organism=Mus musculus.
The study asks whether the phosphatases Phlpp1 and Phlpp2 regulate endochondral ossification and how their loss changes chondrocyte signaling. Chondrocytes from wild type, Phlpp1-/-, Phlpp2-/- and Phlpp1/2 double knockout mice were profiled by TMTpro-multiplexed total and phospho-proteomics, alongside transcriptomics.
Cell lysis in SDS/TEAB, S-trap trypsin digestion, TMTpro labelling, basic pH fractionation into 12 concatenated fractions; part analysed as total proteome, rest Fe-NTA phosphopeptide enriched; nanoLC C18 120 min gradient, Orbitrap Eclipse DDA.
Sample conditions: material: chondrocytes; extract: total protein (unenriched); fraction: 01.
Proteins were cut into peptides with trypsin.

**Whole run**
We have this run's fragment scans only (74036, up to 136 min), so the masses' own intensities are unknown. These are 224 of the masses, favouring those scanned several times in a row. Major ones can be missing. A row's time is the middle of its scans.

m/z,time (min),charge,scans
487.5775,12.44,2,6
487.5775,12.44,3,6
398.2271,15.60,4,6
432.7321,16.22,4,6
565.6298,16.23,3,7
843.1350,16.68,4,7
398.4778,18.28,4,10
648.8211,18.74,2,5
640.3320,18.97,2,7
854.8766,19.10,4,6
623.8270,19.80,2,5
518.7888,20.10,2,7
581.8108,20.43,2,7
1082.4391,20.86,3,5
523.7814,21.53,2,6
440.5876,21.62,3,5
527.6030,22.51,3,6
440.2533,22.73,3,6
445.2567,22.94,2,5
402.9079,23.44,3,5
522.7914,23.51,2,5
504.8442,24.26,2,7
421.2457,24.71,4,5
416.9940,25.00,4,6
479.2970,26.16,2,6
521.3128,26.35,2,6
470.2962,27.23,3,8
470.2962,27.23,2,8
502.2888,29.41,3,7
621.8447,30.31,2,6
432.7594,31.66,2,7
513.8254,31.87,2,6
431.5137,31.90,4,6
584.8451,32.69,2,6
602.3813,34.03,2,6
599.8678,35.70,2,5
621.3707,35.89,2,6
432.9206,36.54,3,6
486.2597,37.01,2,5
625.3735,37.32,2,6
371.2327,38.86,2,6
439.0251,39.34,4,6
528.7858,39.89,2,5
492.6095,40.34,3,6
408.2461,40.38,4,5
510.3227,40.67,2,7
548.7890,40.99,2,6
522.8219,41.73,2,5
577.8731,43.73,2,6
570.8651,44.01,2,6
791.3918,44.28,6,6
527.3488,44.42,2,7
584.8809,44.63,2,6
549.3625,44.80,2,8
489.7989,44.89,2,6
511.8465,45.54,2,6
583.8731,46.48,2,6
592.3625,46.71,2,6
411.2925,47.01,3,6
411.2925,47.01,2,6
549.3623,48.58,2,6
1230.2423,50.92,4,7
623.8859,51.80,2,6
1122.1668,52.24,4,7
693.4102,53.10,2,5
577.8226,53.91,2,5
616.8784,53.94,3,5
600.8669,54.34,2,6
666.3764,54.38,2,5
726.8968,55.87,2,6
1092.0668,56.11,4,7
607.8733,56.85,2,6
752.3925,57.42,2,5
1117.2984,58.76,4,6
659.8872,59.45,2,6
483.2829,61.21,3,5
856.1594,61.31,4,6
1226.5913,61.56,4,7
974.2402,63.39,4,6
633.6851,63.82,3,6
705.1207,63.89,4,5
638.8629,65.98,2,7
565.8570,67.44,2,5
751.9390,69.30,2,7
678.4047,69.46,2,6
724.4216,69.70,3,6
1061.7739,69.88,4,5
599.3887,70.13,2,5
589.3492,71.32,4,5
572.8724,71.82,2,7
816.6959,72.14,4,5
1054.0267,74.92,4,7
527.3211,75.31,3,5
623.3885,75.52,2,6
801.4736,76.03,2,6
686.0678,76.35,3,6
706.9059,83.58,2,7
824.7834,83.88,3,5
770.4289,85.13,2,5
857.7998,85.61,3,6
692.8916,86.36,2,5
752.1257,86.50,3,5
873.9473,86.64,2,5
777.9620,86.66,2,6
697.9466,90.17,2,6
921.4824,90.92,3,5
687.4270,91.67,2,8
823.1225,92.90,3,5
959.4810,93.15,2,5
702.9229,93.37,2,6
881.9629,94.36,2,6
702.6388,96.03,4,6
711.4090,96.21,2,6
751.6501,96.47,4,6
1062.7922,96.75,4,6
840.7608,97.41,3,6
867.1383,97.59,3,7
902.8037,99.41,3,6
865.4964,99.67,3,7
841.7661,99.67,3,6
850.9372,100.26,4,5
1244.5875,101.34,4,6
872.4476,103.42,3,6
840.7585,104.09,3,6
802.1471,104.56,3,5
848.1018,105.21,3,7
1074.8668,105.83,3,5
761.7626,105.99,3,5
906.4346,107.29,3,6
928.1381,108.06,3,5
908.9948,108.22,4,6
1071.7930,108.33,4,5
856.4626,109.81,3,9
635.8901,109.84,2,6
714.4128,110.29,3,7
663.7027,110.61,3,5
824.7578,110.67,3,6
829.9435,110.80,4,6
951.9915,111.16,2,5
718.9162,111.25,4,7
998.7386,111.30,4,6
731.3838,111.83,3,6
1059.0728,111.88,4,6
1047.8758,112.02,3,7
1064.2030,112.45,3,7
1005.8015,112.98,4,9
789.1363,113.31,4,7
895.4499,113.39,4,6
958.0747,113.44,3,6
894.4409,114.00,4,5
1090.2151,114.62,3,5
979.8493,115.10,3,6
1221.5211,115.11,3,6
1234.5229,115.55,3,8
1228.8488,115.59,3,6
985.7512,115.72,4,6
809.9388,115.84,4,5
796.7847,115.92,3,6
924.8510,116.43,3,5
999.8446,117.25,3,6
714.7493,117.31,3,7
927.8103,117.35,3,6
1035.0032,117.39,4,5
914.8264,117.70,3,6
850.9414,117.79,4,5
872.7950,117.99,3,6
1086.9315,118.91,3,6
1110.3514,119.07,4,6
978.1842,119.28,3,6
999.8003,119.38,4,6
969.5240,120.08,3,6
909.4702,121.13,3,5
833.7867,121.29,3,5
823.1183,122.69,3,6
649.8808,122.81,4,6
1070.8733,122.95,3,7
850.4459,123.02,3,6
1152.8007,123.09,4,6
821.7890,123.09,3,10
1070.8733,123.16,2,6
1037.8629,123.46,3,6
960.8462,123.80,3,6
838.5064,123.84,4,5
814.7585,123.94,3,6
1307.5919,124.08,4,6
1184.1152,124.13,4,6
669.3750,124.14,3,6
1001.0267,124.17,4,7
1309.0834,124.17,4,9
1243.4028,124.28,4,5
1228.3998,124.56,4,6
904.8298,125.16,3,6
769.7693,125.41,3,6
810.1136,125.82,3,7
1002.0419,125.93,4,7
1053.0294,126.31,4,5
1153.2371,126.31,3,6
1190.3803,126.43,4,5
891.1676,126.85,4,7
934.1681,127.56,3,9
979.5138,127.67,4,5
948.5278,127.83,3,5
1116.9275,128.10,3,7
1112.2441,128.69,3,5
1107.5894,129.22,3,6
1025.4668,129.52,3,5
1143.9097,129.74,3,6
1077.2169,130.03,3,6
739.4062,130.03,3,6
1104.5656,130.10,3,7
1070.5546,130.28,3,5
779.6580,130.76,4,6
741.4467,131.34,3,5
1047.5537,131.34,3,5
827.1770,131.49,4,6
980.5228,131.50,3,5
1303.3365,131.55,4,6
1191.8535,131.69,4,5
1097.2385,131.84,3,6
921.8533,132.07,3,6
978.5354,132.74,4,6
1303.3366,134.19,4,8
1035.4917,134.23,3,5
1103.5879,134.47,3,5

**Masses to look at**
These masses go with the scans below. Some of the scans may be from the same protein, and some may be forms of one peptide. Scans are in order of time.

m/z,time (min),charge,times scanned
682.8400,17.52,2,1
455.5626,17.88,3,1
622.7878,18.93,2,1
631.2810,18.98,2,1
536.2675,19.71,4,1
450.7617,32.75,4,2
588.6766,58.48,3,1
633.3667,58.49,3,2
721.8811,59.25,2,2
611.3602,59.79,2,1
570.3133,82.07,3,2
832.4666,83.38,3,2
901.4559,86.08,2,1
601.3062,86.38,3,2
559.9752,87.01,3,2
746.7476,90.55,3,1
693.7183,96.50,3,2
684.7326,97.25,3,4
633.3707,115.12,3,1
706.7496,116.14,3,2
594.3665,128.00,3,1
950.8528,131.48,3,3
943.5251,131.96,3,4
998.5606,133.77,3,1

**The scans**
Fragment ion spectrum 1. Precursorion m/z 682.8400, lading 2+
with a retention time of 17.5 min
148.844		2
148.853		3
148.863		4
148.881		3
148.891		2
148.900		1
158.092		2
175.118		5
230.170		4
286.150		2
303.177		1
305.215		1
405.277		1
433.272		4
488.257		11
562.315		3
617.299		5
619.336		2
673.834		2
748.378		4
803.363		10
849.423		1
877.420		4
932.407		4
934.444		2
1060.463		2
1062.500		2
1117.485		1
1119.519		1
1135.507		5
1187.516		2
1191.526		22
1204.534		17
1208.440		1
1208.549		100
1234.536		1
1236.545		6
Peak annotations: {"175.12": "y1", "303.18": "y3", "488.26": "y5", "617.30": "y6", "803.36": "y8", "932.41": "y9", "433.27": "b1", "562.32": "b2", "619.34": "b3", "748.38": "b4", "877.42": "b5", "934.44": "b6", "1062.50": "b7", "1119.52": "b8", "158.09": "y1-17", "286.15": "y3-17", "405.28": "a1", "849.42": "a5", "673.83": "prec-18(2+)", "305.22": "whole tag"}
Best candidate: [+304.2071]-QEGEEGQGAR (0.99)
Protein: Apoptosis-enhancing nuclease (Aen, Q9CZI9)

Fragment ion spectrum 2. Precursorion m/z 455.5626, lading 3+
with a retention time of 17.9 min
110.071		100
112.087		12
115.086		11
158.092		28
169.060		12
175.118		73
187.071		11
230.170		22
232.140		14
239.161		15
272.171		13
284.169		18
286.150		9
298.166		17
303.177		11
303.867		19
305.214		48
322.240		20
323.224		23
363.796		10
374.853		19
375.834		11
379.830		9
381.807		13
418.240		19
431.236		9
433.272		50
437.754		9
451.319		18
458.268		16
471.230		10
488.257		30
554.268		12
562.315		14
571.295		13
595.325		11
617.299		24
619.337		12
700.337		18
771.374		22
Same neutral mass as scan 1, at another charge and at about the same time. Recurring here: scan 1's b1, b2, b3, y1, y3, y5 and y6.
Peak annotations: {"175.12": "y1", "303.18": "y3", "431.24": "y4", "488.26": "y5", "617.30": "y6", "433.27": "b1", "562.32": "b2", "619.34": "b3", "158.09": "y1-17", "286.15": "y3-17", "471.23": "y5-17", "112.09": "imm. R-17", "305.21": "whole tag"}
Best candidate: [+304.2071]-QEGEEGQGAR (0.99)
Protein: Apoptosis-enhancing nuclease (Aen, Q9CZI9)

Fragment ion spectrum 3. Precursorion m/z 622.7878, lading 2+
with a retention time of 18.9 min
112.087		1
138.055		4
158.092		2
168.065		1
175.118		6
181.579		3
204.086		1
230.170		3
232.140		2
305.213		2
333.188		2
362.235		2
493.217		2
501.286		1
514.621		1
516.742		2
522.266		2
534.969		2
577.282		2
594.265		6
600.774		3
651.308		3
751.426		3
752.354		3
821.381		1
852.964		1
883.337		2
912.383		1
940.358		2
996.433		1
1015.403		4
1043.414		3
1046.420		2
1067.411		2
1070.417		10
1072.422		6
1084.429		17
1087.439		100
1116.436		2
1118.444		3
Peak annotations: {"175.12": "y1", "232.14": "y2", "333.19": "y3", "493.22": "y4", "594.27": "y5", "883.34": "y7", "362.24": "b1", "522.27": "b2", "651.31": "b3", "752.35": "b4", "912.38": "b5", "158.09": "y1-17", "112.09": "imm. R-17", "305.21": "whole tag"}
Best candidate: [+304.2071]-GC[+57.0215]ETC[+57.0215]TGR (0.90)
Protein: Proprotein convertase subtilisin/kexin type 6 (Pcsk6, F6XJP7)

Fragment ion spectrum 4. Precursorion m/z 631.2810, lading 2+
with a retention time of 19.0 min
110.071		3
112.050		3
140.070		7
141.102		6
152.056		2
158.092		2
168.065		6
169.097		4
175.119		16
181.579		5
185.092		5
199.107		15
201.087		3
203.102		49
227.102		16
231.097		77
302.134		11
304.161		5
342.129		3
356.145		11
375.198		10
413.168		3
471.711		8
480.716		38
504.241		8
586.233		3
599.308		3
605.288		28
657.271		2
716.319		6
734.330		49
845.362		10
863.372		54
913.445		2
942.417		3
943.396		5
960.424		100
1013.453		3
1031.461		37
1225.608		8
Peak annotations: {"175.12": "y1", "304.16": "y2", "375.20": "y3", "504.24": "y4", "605.29": "y5", "734.33": "y6", "863.37": "y7", "960.42": "y8", "480.72": "y8(2+)", "1031.46": "y9", "231.10": "b2", "302.13": "b3", "657.27": "b6", "158.09": "y1-17", "716.32": "y6-18", "845.36": "y7-18", "942.42": "y8-18", "943.40": "y8-17", "471.71": "y8-18(2+)", "1013.45": "y9-18", "203.10": "a2", "141.10": "AP-28 internal", "169.10": "AP internal", "199.11": "PE-28 internal", "201.09": "EA internal", "227.10": "PE internal", "356.15": "PEE internal", "586.23": "PEETE internal"}
Best candidate: TEAPEETEAER (0.99)
Protein: Bcl-2-like protein 1 (Bcl2l1, Q64373)

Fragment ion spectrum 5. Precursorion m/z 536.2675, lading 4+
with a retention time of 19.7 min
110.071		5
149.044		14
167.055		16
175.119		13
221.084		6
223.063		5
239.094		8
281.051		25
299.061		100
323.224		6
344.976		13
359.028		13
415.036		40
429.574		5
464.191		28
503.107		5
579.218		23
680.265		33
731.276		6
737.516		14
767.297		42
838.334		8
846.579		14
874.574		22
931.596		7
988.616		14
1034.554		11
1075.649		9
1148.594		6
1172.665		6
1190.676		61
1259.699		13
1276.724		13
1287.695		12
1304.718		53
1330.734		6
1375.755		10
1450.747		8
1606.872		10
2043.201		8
Peak annotations: {"175.12": "y1", "464.19": "y3", "579.22": "y4", "680.27": "y5", "767.30": "y6", "838.33": "y7", "737.52": "b1", "874.57": "b2", "931.60": "b3", "988.62": "b4", "1075.65": "b5", "1190.68": "b6", "1304.72": "b7", "1375.76": "b8", "1172.67": "b6-18", "1287.70": "b7-17", "846.58": "a2", "1276.72": "a7", "110.07": "imm. H"}
Best candidate: [+304.2071]-K[+304.2071]HGGSDNASTDC[+57.0215]ER (0.99)
Protein: Nardilysin (Nrdc, Q8BHG1)

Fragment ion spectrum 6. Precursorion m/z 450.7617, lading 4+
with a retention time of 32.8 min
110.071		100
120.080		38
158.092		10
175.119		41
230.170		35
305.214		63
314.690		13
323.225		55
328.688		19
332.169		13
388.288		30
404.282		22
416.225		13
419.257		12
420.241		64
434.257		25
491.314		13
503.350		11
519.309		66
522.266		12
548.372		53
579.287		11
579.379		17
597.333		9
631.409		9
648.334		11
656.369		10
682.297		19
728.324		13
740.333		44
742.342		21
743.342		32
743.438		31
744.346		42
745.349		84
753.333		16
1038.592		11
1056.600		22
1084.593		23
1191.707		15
Peak annotations: none
Best candidate: none found

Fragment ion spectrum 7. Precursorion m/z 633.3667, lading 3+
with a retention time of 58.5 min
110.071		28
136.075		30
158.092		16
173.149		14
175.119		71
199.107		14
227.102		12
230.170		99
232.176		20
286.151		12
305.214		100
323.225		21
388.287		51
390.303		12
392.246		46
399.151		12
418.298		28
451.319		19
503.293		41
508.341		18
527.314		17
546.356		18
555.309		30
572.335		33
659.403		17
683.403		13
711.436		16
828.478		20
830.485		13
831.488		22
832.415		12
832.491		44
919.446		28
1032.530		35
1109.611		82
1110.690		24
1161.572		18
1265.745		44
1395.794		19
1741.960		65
Peak annotations: {"175.12": "y1", "503.29": "y4", "832.42": "y7", "919.45": "y8", "1032.53": "y9", "1161.57": "y10", "1395.79": "b7", "158.09": "y1-17", "286.15": "y2-17", "305.21": "whole tag"}
Best candidate: [+304.2071]-K[+304.2071]ELSAEELSQR (0.99)
Protein: Eukaryotic translation initiation factor 4 gamma 3 (Eif4g3, Q80XI3)

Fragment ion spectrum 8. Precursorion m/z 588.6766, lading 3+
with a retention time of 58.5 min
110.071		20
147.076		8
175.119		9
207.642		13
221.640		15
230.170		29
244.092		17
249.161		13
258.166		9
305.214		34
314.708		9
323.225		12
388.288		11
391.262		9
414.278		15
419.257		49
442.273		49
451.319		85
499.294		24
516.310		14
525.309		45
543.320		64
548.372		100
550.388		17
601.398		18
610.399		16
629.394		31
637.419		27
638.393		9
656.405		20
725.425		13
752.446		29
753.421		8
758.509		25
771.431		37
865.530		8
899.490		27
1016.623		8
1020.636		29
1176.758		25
Peak annotations: none
Best candidate: unidentified

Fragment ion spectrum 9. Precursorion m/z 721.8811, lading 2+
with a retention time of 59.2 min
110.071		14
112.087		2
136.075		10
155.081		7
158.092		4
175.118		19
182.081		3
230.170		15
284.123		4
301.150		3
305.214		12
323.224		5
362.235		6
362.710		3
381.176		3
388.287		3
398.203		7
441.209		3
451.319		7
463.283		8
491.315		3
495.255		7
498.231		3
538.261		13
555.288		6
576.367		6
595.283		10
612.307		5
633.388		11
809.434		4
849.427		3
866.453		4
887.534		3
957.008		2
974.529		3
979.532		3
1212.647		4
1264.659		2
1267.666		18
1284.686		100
Peak annotations: none
Best candidate: unidentified

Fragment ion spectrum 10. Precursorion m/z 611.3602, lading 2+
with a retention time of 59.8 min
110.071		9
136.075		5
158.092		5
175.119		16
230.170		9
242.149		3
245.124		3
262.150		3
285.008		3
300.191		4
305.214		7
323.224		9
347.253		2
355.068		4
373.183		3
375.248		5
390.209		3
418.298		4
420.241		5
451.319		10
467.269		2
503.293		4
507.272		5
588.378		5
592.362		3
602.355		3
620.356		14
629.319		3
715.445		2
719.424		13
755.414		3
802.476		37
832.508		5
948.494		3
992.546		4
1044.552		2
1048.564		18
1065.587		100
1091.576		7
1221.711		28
Peak annotations: {"175.12": "y1", "262.15": "y2", "390.21": "y3", "503.29": "y4", "602.36": "y5", "715.45": "y6", "802.48": "y7", "420.24": "b1", "507.27": "b2", "620.36": "b3", "719.42": "b4", "832.51": "b5", "158.09": "y1-17", "245.12": "y2-17", "373.18": "y3-17", "592.36": "a3", "1221.71": "prec", "300.19": "SLV internal", "305.21": "whole tag"}
Best candidate: [+304.2071]-DSLVLQSR (0.99)
Protein: Probable cytosolic iron-sulfur protein assembly protein CIAO1 (Ciao1, Q99KN2)

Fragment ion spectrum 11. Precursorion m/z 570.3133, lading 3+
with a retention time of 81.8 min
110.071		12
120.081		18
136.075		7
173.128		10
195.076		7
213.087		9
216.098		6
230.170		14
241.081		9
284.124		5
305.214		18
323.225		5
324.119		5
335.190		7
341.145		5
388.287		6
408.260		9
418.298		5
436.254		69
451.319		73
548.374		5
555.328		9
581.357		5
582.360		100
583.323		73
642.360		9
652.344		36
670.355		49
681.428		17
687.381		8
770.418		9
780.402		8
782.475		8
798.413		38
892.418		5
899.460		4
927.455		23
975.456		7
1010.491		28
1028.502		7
Peak annotations: {"451.32": "y1", "582.36": "y2", "681.43": "y3", "782.48": "y4", "436.25": "b1", "583.32": "b2", "670.36": "b3", "798.41": "b4", "927.46": "b5", "1028.50": "b6", "652.34": "b3-18", "780.40": "b4-18", "1010.49": "b6-18", "408.26": "a1", "555.33": "a2", "642.36": "a3", "770.42": "a4", "899.46": "a5", "216.10": "SQ internal", "120.08": "imm. F", "305.21": "whole tag"}
Best candidate: [+304.2071]-MFSQETVMK[+304.2071] (0.99)
Protein: Adipocyte plasma membrane-associated protein (Apmap, Q9D7N9)

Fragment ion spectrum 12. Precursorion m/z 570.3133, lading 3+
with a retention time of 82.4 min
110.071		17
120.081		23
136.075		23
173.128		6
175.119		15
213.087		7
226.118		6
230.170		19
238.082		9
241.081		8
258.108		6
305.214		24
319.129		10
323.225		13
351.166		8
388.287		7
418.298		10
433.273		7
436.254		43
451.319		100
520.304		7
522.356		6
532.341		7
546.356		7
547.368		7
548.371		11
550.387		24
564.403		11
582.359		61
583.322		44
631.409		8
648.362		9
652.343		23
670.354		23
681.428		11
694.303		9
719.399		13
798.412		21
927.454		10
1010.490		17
The same precursor as scan 11. Recurring here: that scan's b1, b2, b3, b4, b5, y1, y2 and y3.
Peak annotations: {"451.32": "y1", "582.36": "y2", "681.43": "y3", "436.25": "b1", "583.32": "b2", "670.35": "b3", "798.41": "b4", "927.45": "b5", "652.34": "b3-18", "1010.49": "b6-18", "258.11": "QE internal", "120.08": "imm. F", "305.21": "whole tag"}
Best candidate: [+304.2071]-MFSQETVMK[+304.2071] (0.99)
Protein: Adipocyte plasma membrane-associated protein (Apmap, Q9D7N9)

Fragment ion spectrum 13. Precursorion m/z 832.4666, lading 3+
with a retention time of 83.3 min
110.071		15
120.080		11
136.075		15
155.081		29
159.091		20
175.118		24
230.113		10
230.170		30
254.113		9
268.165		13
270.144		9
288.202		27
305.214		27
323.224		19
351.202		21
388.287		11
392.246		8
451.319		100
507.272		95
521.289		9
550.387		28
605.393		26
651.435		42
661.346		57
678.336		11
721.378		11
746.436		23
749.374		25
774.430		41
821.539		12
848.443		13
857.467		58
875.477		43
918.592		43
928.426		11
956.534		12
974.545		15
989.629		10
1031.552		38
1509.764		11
Peak annotations: {"451.32": "y1", "550.39": "y2", "651.44": "y3", "821.54": "y5", "918.59": "y6", "989.63": "y7", "392.25": "b1", "507.27": "b2", "661.35": "b4", "774.43": "b5", "875.48": "b6", "974.55": "b7", "857.47": "b6-18", "956.53": "b7-18", "746.44": "a5", "155.08": "PG internal", "230.11": "TQ internal", "268.17": "PGI internal", "305.21": "whole tag"}
Best candidate: [+304.2071]-SDPGITVSTQTDAPGLTVK[+304.2071] (0.99)
Protein: MORC family CW-type zinc finger protein 3 (Morc3, F7BJB9)

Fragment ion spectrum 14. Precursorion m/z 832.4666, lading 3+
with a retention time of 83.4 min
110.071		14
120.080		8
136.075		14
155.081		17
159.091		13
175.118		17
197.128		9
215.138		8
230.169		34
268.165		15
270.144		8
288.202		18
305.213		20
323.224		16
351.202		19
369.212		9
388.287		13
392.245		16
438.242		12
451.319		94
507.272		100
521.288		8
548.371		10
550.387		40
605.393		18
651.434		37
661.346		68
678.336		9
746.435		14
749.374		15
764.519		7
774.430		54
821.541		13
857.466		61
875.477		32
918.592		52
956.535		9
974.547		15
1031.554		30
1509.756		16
The same precursor as scan 13 and at about the same time. The peaks in common include that scan's b5, b6, b7, y1, y2, y3, y5 and y6.
Peak annotations: {"451.32": "y1", "550.39": "y2", "651.43": "y3", "764.52": "y4", "821.54": "y5", "918.59": "y6", "392.25": "b1", "507.27": "b2", "661.35": "b4", "774.43": "b5", "875.48": "b6", "974.55": "b7", "857.47": "b6-18", "956.54": "b7-18", "746.44": "a5", "155.08": "PG internal", "197.13": "IT-18 internal", "215.14": "IT internal", "268.17": "PGI internal", "369.21": "PGIT internal", "305.21": "whole tag"}
Best candidate: [+304.2071]-SDPGITVSTQTDAPGLTVK[+304.2071] (0.99)
Protein: MORC family CW-type zinc finger protein 3 (Morc3, F7BJB9)

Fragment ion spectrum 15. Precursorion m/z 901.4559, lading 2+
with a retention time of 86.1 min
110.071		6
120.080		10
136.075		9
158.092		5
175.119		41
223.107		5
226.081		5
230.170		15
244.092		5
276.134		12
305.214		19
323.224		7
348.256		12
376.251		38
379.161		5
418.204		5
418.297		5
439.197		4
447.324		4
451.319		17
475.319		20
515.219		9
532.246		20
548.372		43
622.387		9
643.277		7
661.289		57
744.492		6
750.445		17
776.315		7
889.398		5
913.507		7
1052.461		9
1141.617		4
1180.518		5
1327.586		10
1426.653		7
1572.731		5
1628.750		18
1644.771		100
Peak annotations: {"175.12": "y1", "418.20": "y3", "532.25": "y4", "661.29": "y5", "776.32": "y6", "889.40": "y7", "1052.46": "y8", "1180.52": "y9", "1327.59": "y10", "1426.65": "y11", "376.25": "b1", "475.32": "b2", "622.39": "b3", "750.45": "b4", "913.51": "b5", "1141.62": "b7", "158.09": "y1-17", "515.22": "y4-17", "643.28": "y5-18", "348.26": "a1", "447.32": "a2", "226.08": "EN-18 internal", "244.09": "EN internal", "276.13": "FQ internal", "439.20": "FQY internal", "120.08": "imm. F", "136.08": "imm. Y", "305.21": "whole tag"}
Best candidate: [+304.2071]-AVFQYIDENQDR (0.99)
Protein: Cytosolic non-specific dipeptidase (Cndp2, Q9D1A2)

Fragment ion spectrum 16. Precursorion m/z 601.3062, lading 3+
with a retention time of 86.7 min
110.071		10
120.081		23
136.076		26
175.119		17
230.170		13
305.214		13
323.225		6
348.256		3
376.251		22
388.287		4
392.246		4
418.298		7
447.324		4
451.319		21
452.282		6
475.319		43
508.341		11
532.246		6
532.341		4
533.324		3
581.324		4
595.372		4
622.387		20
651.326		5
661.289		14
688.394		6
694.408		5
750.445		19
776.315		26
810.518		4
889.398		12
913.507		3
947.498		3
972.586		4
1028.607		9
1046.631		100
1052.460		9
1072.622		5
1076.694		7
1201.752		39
The same neutral mass as scan 15, in a different charge state. Shared peaks include that scan's b4, b5, y1, y4, y5, y6, y7 and y8.
Peak annotations: {"175.12": "y1", "532.25": "y4", "661.29": "y5", "776.32": "y6", "889.40": "y7", "1052.46": "y8", "376.25": "b1", "475.32": "b2", "622.39": "b3", "750.45": "b4", "913.51": "b5", "348.26": "a1", "447.32": "a2", "120.08": "imm. F", "136.08": "imm. Y", "305.21": "whole tag"}
Best candidate: [+304.2071]-AVFQYIDENQDR (0.99)
Protein: Cytosolic non-specific dipeptidase (Cndp2, Q9D1A2)

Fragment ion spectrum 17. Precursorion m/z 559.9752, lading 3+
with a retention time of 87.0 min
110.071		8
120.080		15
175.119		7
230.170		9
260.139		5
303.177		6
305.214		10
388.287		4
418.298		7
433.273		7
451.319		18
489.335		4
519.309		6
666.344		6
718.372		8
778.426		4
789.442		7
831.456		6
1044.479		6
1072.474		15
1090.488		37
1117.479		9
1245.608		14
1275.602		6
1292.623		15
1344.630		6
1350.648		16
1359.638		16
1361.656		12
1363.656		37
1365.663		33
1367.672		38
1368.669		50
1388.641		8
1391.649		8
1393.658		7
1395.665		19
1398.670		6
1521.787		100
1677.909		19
Peak annotations: {"175.12": "y1", "519.31": "b2", "666.34": "b3", "1677.91": "prec", "305.21": "whole tag"}
Best candidate: [+304.2071]-VDM[+15.9949]LSEINIAPR (0.45)
Protein: CCR4-NOT transcription complex subunit 1 (Cnot1, Q6ZQ08), if the peptide is right

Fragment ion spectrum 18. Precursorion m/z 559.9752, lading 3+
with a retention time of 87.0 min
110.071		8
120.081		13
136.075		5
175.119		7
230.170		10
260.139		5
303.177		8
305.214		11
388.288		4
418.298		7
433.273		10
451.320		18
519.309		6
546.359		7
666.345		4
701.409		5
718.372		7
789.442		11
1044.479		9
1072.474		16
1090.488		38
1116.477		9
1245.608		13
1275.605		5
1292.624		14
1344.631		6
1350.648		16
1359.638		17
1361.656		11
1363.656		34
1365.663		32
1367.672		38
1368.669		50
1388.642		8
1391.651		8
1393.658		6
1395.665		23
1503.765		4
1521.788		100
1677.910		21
Peak annotations: {"175.12": "y1", "519.31": "b2", "666.35": "b3", "1677.91": "prec", "305.21": "whole tag"}
Best candidate: [+304.2071]-VDM[+15.9949]LSEINIAPR (0.45); else [+304.2071]-QIC[+57.0215]SK[+304.2071]MM[+15.9949]R (0.05)
More than one sequence is compatible with the scan.
Protein: CCR4-NOT transcription complex subunit 1 (Cnot1, Q6ZQ08), if the peptide is right

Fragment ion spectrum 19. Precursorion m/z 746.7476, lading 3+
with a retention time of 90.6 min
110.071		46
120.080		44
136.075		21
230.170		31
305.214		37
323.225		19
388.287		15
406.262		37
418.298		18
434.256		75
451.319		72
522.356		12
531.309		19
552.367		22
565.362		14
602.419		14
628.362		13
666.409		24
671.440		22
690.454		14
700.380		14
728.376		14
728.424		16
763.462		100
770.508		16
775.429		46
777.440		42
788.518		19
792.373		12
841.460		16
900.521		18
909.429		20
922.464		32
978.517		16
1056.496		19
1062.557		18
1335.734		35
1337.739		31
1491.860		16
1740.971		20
Peak annotations: {"451.32": "y1", "552.37": "y2", "666.41": "y3", "763.46": "y4", "900.52": "y5", "434.26": "b1", "531.31": "b2", "628.36": "b3", "775.43": "b4", "922.46": "b5", "1740.97": "y13-64", "1062.56": "b7-64", "406.26": "a1", "110.07": "imm. H", "120.08": "imm. F", "305.21": "whole tag"}
Best candidate: [+304.2071]-EPPFM[+15.9949]FGVLHPNTK[+304.2071] (0.99)
Protein: Adipocyte plasma membrane-associated protein (Apmap, Q9D7N9)

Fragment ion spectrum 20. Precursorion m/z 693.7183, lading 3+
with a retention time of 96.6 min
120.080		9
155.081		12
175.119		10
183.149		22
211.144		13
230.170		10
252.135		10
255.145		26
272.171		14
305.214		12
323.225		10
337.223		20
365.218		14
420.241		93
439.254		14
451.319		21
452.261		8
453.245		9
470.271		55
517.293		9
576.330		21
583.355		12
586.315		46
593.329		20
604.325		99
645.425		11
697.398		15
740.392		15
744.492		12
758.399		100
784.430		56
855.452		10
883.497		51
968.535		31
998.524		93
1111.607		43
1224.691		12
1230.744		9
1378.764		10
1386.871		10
Peak annotations: {"175.12": "y1", "272.17": "y2", "470.27": "y4", "583.36": "y5", "697.40": "y6", "784.43": "y7", "883.50": "y8", "998.52": "y9", "1111.61": "y10", "1224.69": "y11", "1378.76": "y13", "420.24": "b1", "517.29": "b2", "604.33": "b3", "758.40": "b5", "855.45": "b6", "968.54": "b7", "255.15": "y2-17", "452.26": "y4-18", "453.25": "y4-17", "586.32": "b3-18", "740.39": "b5-18", "576.33": "a3", "155.08": "PG internal", "183.15": "PL-28 internal", "211.14": "PL internal", "252.14": "PGP internal", "365.22": "PGPL internal", "439.25": "PLID internal", "593.33": "PGPLID internal", "305.21": "whole tag"}
Best candidate: [+304.2071]-DPSPGPLIDVSNIPTPR (0.99)
Protein: Exocyst complex component 4 (Exoc4, O35382)

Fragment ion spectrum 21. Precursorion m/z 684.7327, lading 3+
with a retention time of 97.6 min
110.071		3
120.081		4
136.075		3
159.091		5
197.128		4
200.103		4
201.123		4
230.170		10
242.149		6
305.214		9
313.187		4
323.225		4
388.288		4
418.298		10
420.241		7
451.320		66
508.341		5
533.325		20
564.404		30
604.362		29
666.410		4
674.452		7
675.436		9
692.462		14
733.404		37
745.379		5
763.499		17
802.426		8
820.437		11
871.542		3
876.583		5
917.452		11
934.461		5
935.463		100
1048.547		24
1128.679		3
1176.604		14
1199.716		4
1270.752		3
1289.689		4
Peak annotations: {"451.32": "y1", "564.40": "y2", "692.46": "y3", "763.50": "y4", "876.58": "y5", "418.30": "b1", "533.33": "b2", "604.36": "b3", "733.40": "b4", "820.44": "b5", "935.46": "b6", "1048.55": "b7", "1176.60": "b8", "1289.69": "b9", "674.45": "y3-18", "675.44": "y3-17", "802.43": "b5-18", "917.45": "b6-18", "200.10": "AQ internal", "242.15": "LQ internal", "313.19": "QLA internal", "305.21": "whole tag"}
Best candidate: [+304.2071]-LDAESDLQLAQIK[+304.2071] (0.99)
Protein: Proteasome activator complex subunit 4 (Psme4, Q5SSW2)

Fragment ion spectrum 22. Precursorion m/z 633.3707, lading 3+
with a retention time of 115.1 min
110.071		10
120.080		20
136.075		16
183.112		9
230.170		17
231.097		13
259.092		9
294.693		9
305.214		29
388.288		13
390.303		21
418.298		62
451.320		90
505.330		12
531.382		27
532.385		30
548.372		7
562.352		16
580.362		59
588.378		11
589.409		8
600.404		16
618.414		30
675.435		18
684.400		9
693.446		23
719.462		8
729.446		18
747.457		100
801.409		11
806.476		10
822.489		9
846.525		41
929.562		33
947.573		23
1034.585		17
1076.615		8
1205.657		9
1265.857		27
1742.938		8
Peak annotations: {"451.32": "y1", "580.36": "y2", "693.45": "y3", "822.49": "y4", "418.30": "b1", "531.38": "b2", "618.41": "b3", "747.46": "b4", "846.53": "b5", "947.57": "b6", "1076.62": "b7", "1205.66": "b8", "562.35": "y2-18", "675.44": "y3-18", "600.40": "b3-18", "729.45": "b4-18", "929.56": "b6-18", "390.30": "a1", "719.46": "a4", "231.10": "TE internal", "259.09": "EE internal", "305.21": "whole tag"}
Best candidate: [+304.2071]-LLSEVTEELEK[+304.2071] (0.99)
Protein: Intraflagellar transport protein 57 homolog (Ift57, Q8BXG3)

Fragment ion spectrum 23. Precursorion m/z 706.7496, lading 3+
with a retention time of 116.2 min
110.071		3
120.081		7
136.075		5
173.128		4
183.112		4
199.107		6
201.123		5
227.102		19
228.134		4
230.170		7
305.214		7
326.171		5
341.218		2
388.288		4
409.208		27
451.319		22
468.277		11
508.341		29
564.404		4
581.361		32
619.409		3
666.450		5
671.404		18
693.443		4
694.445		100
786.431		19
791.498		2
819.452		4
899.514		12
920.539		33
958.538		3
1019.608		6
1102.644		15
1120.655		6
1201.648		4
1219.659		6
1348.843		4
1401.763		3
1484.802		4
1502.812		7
Peak annotations: {"451.32": "y1", "508.34": "y2", "671.40": "y3", "786.43": "y4", "899.51": "y5", "468.28": "b1", "581.36": "b2", "694.45": "b3", "791.50": "b4", "920.54": "b5", "1019.61": "b6", "1120.66": "b7", "1102.64": "b7-18", "666.45": "a3", "173.13": "VT-28 internal", "183.11": "VT-18 internal", "199.11": "PE-28 internal", "201.12": "VT internal", "227.10": "PE internal", "326.17": "PEV internal", "136.08": "imm. Y", "305.21": "whole tag"}
Best candidate: [+304.2071]-YLLPEVTVLDYGK[+304.2071] (0.99)
Protein: CTD small phosphatase-like protein (Ctdspl, P58465)

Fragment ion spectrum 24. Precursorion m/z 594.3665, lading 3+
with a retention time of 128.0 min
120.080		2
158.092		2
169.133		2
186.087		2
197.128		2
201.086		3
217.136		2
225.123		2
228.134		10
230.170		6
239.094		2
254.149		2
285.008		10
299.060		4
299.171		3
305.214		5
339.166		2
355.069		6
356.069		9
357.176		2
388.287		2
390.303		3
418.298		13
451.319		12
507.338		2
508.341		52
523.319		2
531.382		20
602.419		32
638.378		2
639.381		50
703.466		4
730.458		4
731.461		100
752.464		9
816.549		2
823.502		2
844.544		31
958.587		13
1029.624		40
Peak annotations: {"451.32": "y1", "508.34": "y2", "639.38": "y3", "752.46": "y4", "823.50": "y5", "418.30": "b1", "531.38": "b2", "602.42": "b3", "731.46": "b4", "844.54": "b5", "958.59": "b6", "1029.62": "b7", "390.30": "a1", "703.47": "a4", "816.55": "a5", "158.09": "NA-28 internal", "186.09": "NA internal", "201.09": "AE internal", "228.13": "LN internal", "299.17": "LNA internal", "339.17": "ELN-18 internal", "357.18": "ELN internal", "305.21": "whole tag"}
Best candidate: [+304.2071]-LLAELNAIMGK[+304.2071] (0.99)
Protein: MORC family CW-type zinc finger protein 3 (Morc3, F7BJB9)

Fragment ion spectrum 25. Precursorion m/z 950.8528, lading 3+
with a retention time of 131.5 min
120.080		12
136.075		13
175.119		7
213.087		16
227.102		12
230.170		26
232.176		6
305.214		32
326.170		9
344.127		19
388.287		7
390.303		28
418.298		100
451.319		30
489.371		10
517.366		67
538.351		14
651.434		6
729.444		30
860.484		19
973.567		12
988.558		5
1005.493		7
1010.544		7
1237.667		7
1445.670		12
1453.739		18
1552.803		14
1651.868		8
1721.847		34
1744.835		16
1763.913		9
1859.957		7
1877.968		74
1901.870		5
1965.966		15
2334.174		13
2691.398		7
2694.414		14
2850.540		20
Peak annotations: {"451.32": "y1", "538.35": "y2", "651.43": "y3", "988.56": "y6", "1453.74": "y10", "1552.80": "y11", "1651.87": "y12", "1877.97": "y14", "2334.17": "y18", "418.30": "b1", "517.37": "b2", "729.44": "b4", "860.48": "b5", "973.57": "b6", "1763.91": "b13", "1859.96": "y14-18", "390.30": "a1", "489.37": "a2", "2850.54": "prec", "213.09": "PD internal", "227.10": "PE internal", "326.17": "PEV internal", "344.13": "PDM internal", "136.08": "imm. Y", "305.21": "whole tag"}
Best candidate: [+304.2071]-LVPDMIPEVVSEQVSSYLSK[+304.2071] + a sodium ion in place of a proton (+21.982 Da) (site open) (0.90)
Protein: Cytosolic non-specific dipeptidase (Cndp2, Q9D1A2)

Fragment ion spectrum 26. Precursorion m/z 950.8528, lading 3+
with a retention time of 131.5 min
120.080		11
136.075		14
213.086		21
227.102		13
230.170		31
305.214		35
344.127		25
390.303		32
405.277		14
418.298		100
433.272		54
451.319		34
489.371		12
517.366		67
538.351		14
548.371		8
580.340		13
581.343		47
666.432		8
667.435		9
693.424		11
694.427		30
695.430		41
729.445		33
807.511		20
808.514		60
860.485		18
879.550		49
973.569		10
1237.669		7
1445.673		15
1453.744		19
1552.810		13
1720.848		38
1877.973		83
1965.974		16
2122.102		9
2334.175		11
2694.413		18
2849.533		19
Peak annotations: {"451.32": "y1", "538.35": "y2", "1453.74": "y10", "1552.81": "y11", "1877.97": "y14", "2122.10": "y16", "2334.18": "y18", "418.30": "b1", "517.37": "b2", "729.45": "b4", "860.49": "b5", "973.57": "b6", "390.30": "a1", "489.37": "a2", "213.09": "PD internal", "227.10": "PE internal", "344.13": "PDM internal", "136.08": "imm. Y", "305.21": "whole tag"}
Best candidate: [+304.2071]-LVPDMIPEVVSEQVSSYLSK[+304.2071] with a sodium ion in place of a proton (+21.982 Da) (unlocalised) (0.40)
Protein: Cytosolic non-specific dipeptidase (Cndp2, Q9D1A2), if the peptide is right

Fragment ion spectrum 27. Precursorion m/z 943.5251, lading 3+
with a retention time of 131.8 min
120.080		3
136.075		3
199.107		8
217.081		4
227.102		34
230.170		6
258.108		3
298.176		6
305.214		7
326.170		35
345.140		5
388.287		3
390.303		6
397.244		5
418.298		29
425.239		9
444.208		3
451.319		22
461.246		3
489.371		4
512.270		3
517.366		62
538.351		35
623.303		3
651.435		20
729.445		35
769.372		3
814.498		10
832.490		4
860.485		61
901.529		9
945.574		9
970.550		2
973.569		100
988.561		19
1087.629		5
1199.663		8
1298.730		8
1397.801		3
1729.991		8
Relative to scan 25, this peptide measures about 21.98 Da lighter. Recurring here: that scan's b2, b4, b5, b6, y1, y2, y3 and y6.
Peak annotations: {"451.32": "y1", "538.35": "y2", "651.44": "y3", "814.50": "y4", "901.53": "y5", "988.56": "y6", "1087.63": "y7", "418.30": "b1", "517.37": "b2", "729.45": "b4", "860.49": "b5", "973.57": "b6", "1199.66": "b8", "1298.73": "b9", "1397.80": "b10", "970.55": "y6-18", "390.30": "a1", "489.37": "a2", "832.49": "a5", "945.57": "a6", "199.11": "PE-28 internal", "217.08": "SE internal", "227.10": "PE internal", "258.11": "EQ internal", "326.17": "PEV internal", "345.14": "SEQ internal", "425.24": "PEVV internal", "444.21": "VSEQ internal", "512.27": "PEVVS internal", "136.08": "imm. Y", "305.21": "whole tag"}
Best candidate: [+304.2071]-LVPDMIPEVVSEQVSSYLSK[+304.2071] (0.99)
Protein: Cytosolic non-specific dipeptidase (Cndp2, Q9D1A2)

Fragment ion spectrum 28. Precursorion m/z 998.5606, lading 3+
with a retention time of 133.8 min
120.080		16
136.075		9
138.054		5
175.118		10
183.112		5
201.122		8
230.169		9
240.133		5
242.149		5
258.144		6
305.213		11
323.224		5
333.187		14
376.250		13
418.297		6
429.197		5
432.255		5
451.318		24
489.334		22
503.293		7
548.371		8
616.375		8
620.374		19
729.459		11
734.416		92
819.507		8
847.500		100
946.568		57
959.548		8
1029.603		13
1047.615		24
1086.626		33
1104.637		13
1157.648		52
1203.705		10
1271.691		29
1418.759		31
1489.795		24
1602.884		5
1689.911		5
Peak annotations: {"175.12": "y1", "333.19": "y3", "432.26": "y4", "503.29": "y5", "616.38": "y6", "729.46": "y7", "959.55": "y9", "1157.65": "y11", "1271.69": "y12", "1418.76": "y13", "1489.80": "y14", "1602.88": "y15", "1689.91": "y16", "376.25": "b1", "489.33": "b2", "620.37": "b3", "734.42": "b4", "847.50": "b5", "946.57": "b6", "1047.62": "b7", "1104.64": "b8", "1203.71": "b9", "1029.60": "b7-18", "1086.63": "b8-18", "819.51": "a5", "183.11": "VT-18 internal", "201.12": "VT internal", "240.13": "VTG-18 internal", "242.15": "AVA internal", "258.14": "VTG internal", "429.20": "PTTE internal", "120.08": "imm. F", "305.21": "whole tag"}
Best candidate: [+304.2071]-AIMNLVTGVTSLAFNPTTEILAVASR (0.99)
Protein: U3 small nucleolar RNA-associated protein 18 homolog (Utp18, Q5SSI6)

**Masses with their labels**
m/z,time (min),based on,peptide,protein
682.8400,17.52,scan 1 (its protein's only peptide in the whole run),[+304.2071]-QEGEEGQGAR,Aen (rests on one peptide)
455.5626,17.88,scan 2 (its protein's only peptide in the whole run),[+304.2071]-QEGEEGQGAR,Aen (rests on one peptide)
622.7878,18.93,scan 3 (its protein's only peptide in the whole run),[+304.2071]-GC[+57.0215]ETC[+57.0215]TGR,Pcsk6 (rests on one peptide)
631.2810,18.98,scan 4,TEAPEETEAER,Bcl2l1
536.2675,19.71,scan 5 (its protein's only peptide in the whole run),[+304.2071]-K[+304.2071]HGGSDNASTDC[+57.0215]ER,Nrdc (rests on one peptide)
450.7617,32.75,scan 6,no label,-
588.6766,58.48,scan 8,no label,-
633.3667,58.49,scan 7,[+304.2071]-K[+304.2071]ELSAEELSQR,Eif4g3
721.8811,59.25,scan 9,no label,-
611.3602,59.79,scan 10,[+304.2071]-DSLVLQSR,Ciao1
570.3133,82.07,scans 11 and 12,[+304.2071]-MFSQETVMK[+304.2071],Apmap
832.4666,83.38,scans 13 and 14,[+304.2071]-SDPGITVSTQTDAPGLTVK[+304.2071],Morc3
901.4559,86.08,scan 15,[+304.2071]-AVFQYIDENQDR,Cndp2
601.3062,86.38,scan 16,[+304.2071]-AVFQYIDENQDR,Cndp2
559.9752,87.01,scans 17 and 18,[+304.2071]-VDM[+15.9949]LSEINIAPR (only a guess),"Cnot1, if the peptide is right"
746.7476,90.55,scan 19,[+304.2071]-EPPFM[+15.9949]FGVLHPNTK[+304.2071],Apmap
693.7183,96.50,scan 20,[+304.2071]-DPSPGPLIDVSNIPTPR,Exoc4
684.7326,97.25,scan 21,[+304.2071]-LDAESDLQLAQIK[+304.2071],Psme4
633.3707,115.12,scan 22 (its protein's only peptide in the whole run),[+304.2071]-LLSEVTEELEK[+304.2071],Ift57 (rests on one peptide)
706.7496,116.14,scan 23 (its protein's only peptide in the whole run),[+304.2071]-YLLPEVTVLDYGK[+304.2071],Ctdspl (rests on one peptide)
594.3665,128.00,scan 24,[+304.2071]-LLAELNAIMGK[+304.2071],Morc3
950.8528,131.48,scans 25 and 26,"[+304.2071]-LVPDMIPEVVSEQVSSYLSK[+304.2071] plus a sodium ion in place of a proton (+21.982 Da), site not determined",Cndp2
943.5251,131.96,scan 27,[+304.2071]-LVPDMIPEVVSEQVSSYLSK[+304.2071],Cndp2
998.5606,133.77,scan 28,[+304.2071]-AIMNLVTGVTSLAFNPTTEILAVASR,Utp18

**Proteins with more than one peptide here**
- Scans 11, 12 and 19: 2 peptides of Adipocyte plasma membrane-associated protein (Apmap, Q9D7N9). These scans cover residues 73-86 and 347-355 of its 415 residues.
- Scans 13, 14 and 24: 2 peptides of MORC family CW-type zinc finger protein 3 (Morc3, F7BJB9). These scans cover residues 181-191 and 639-657 of its 942 residues.
- Scans 15, 16, 25 and 27: 2 peptides of Cytosolic non-specific dipeptidase (Cndp2, Q9D1A2). These scans cover residues 6-17 and 344-363 of its 475 residues. Scan 26 may belong here too.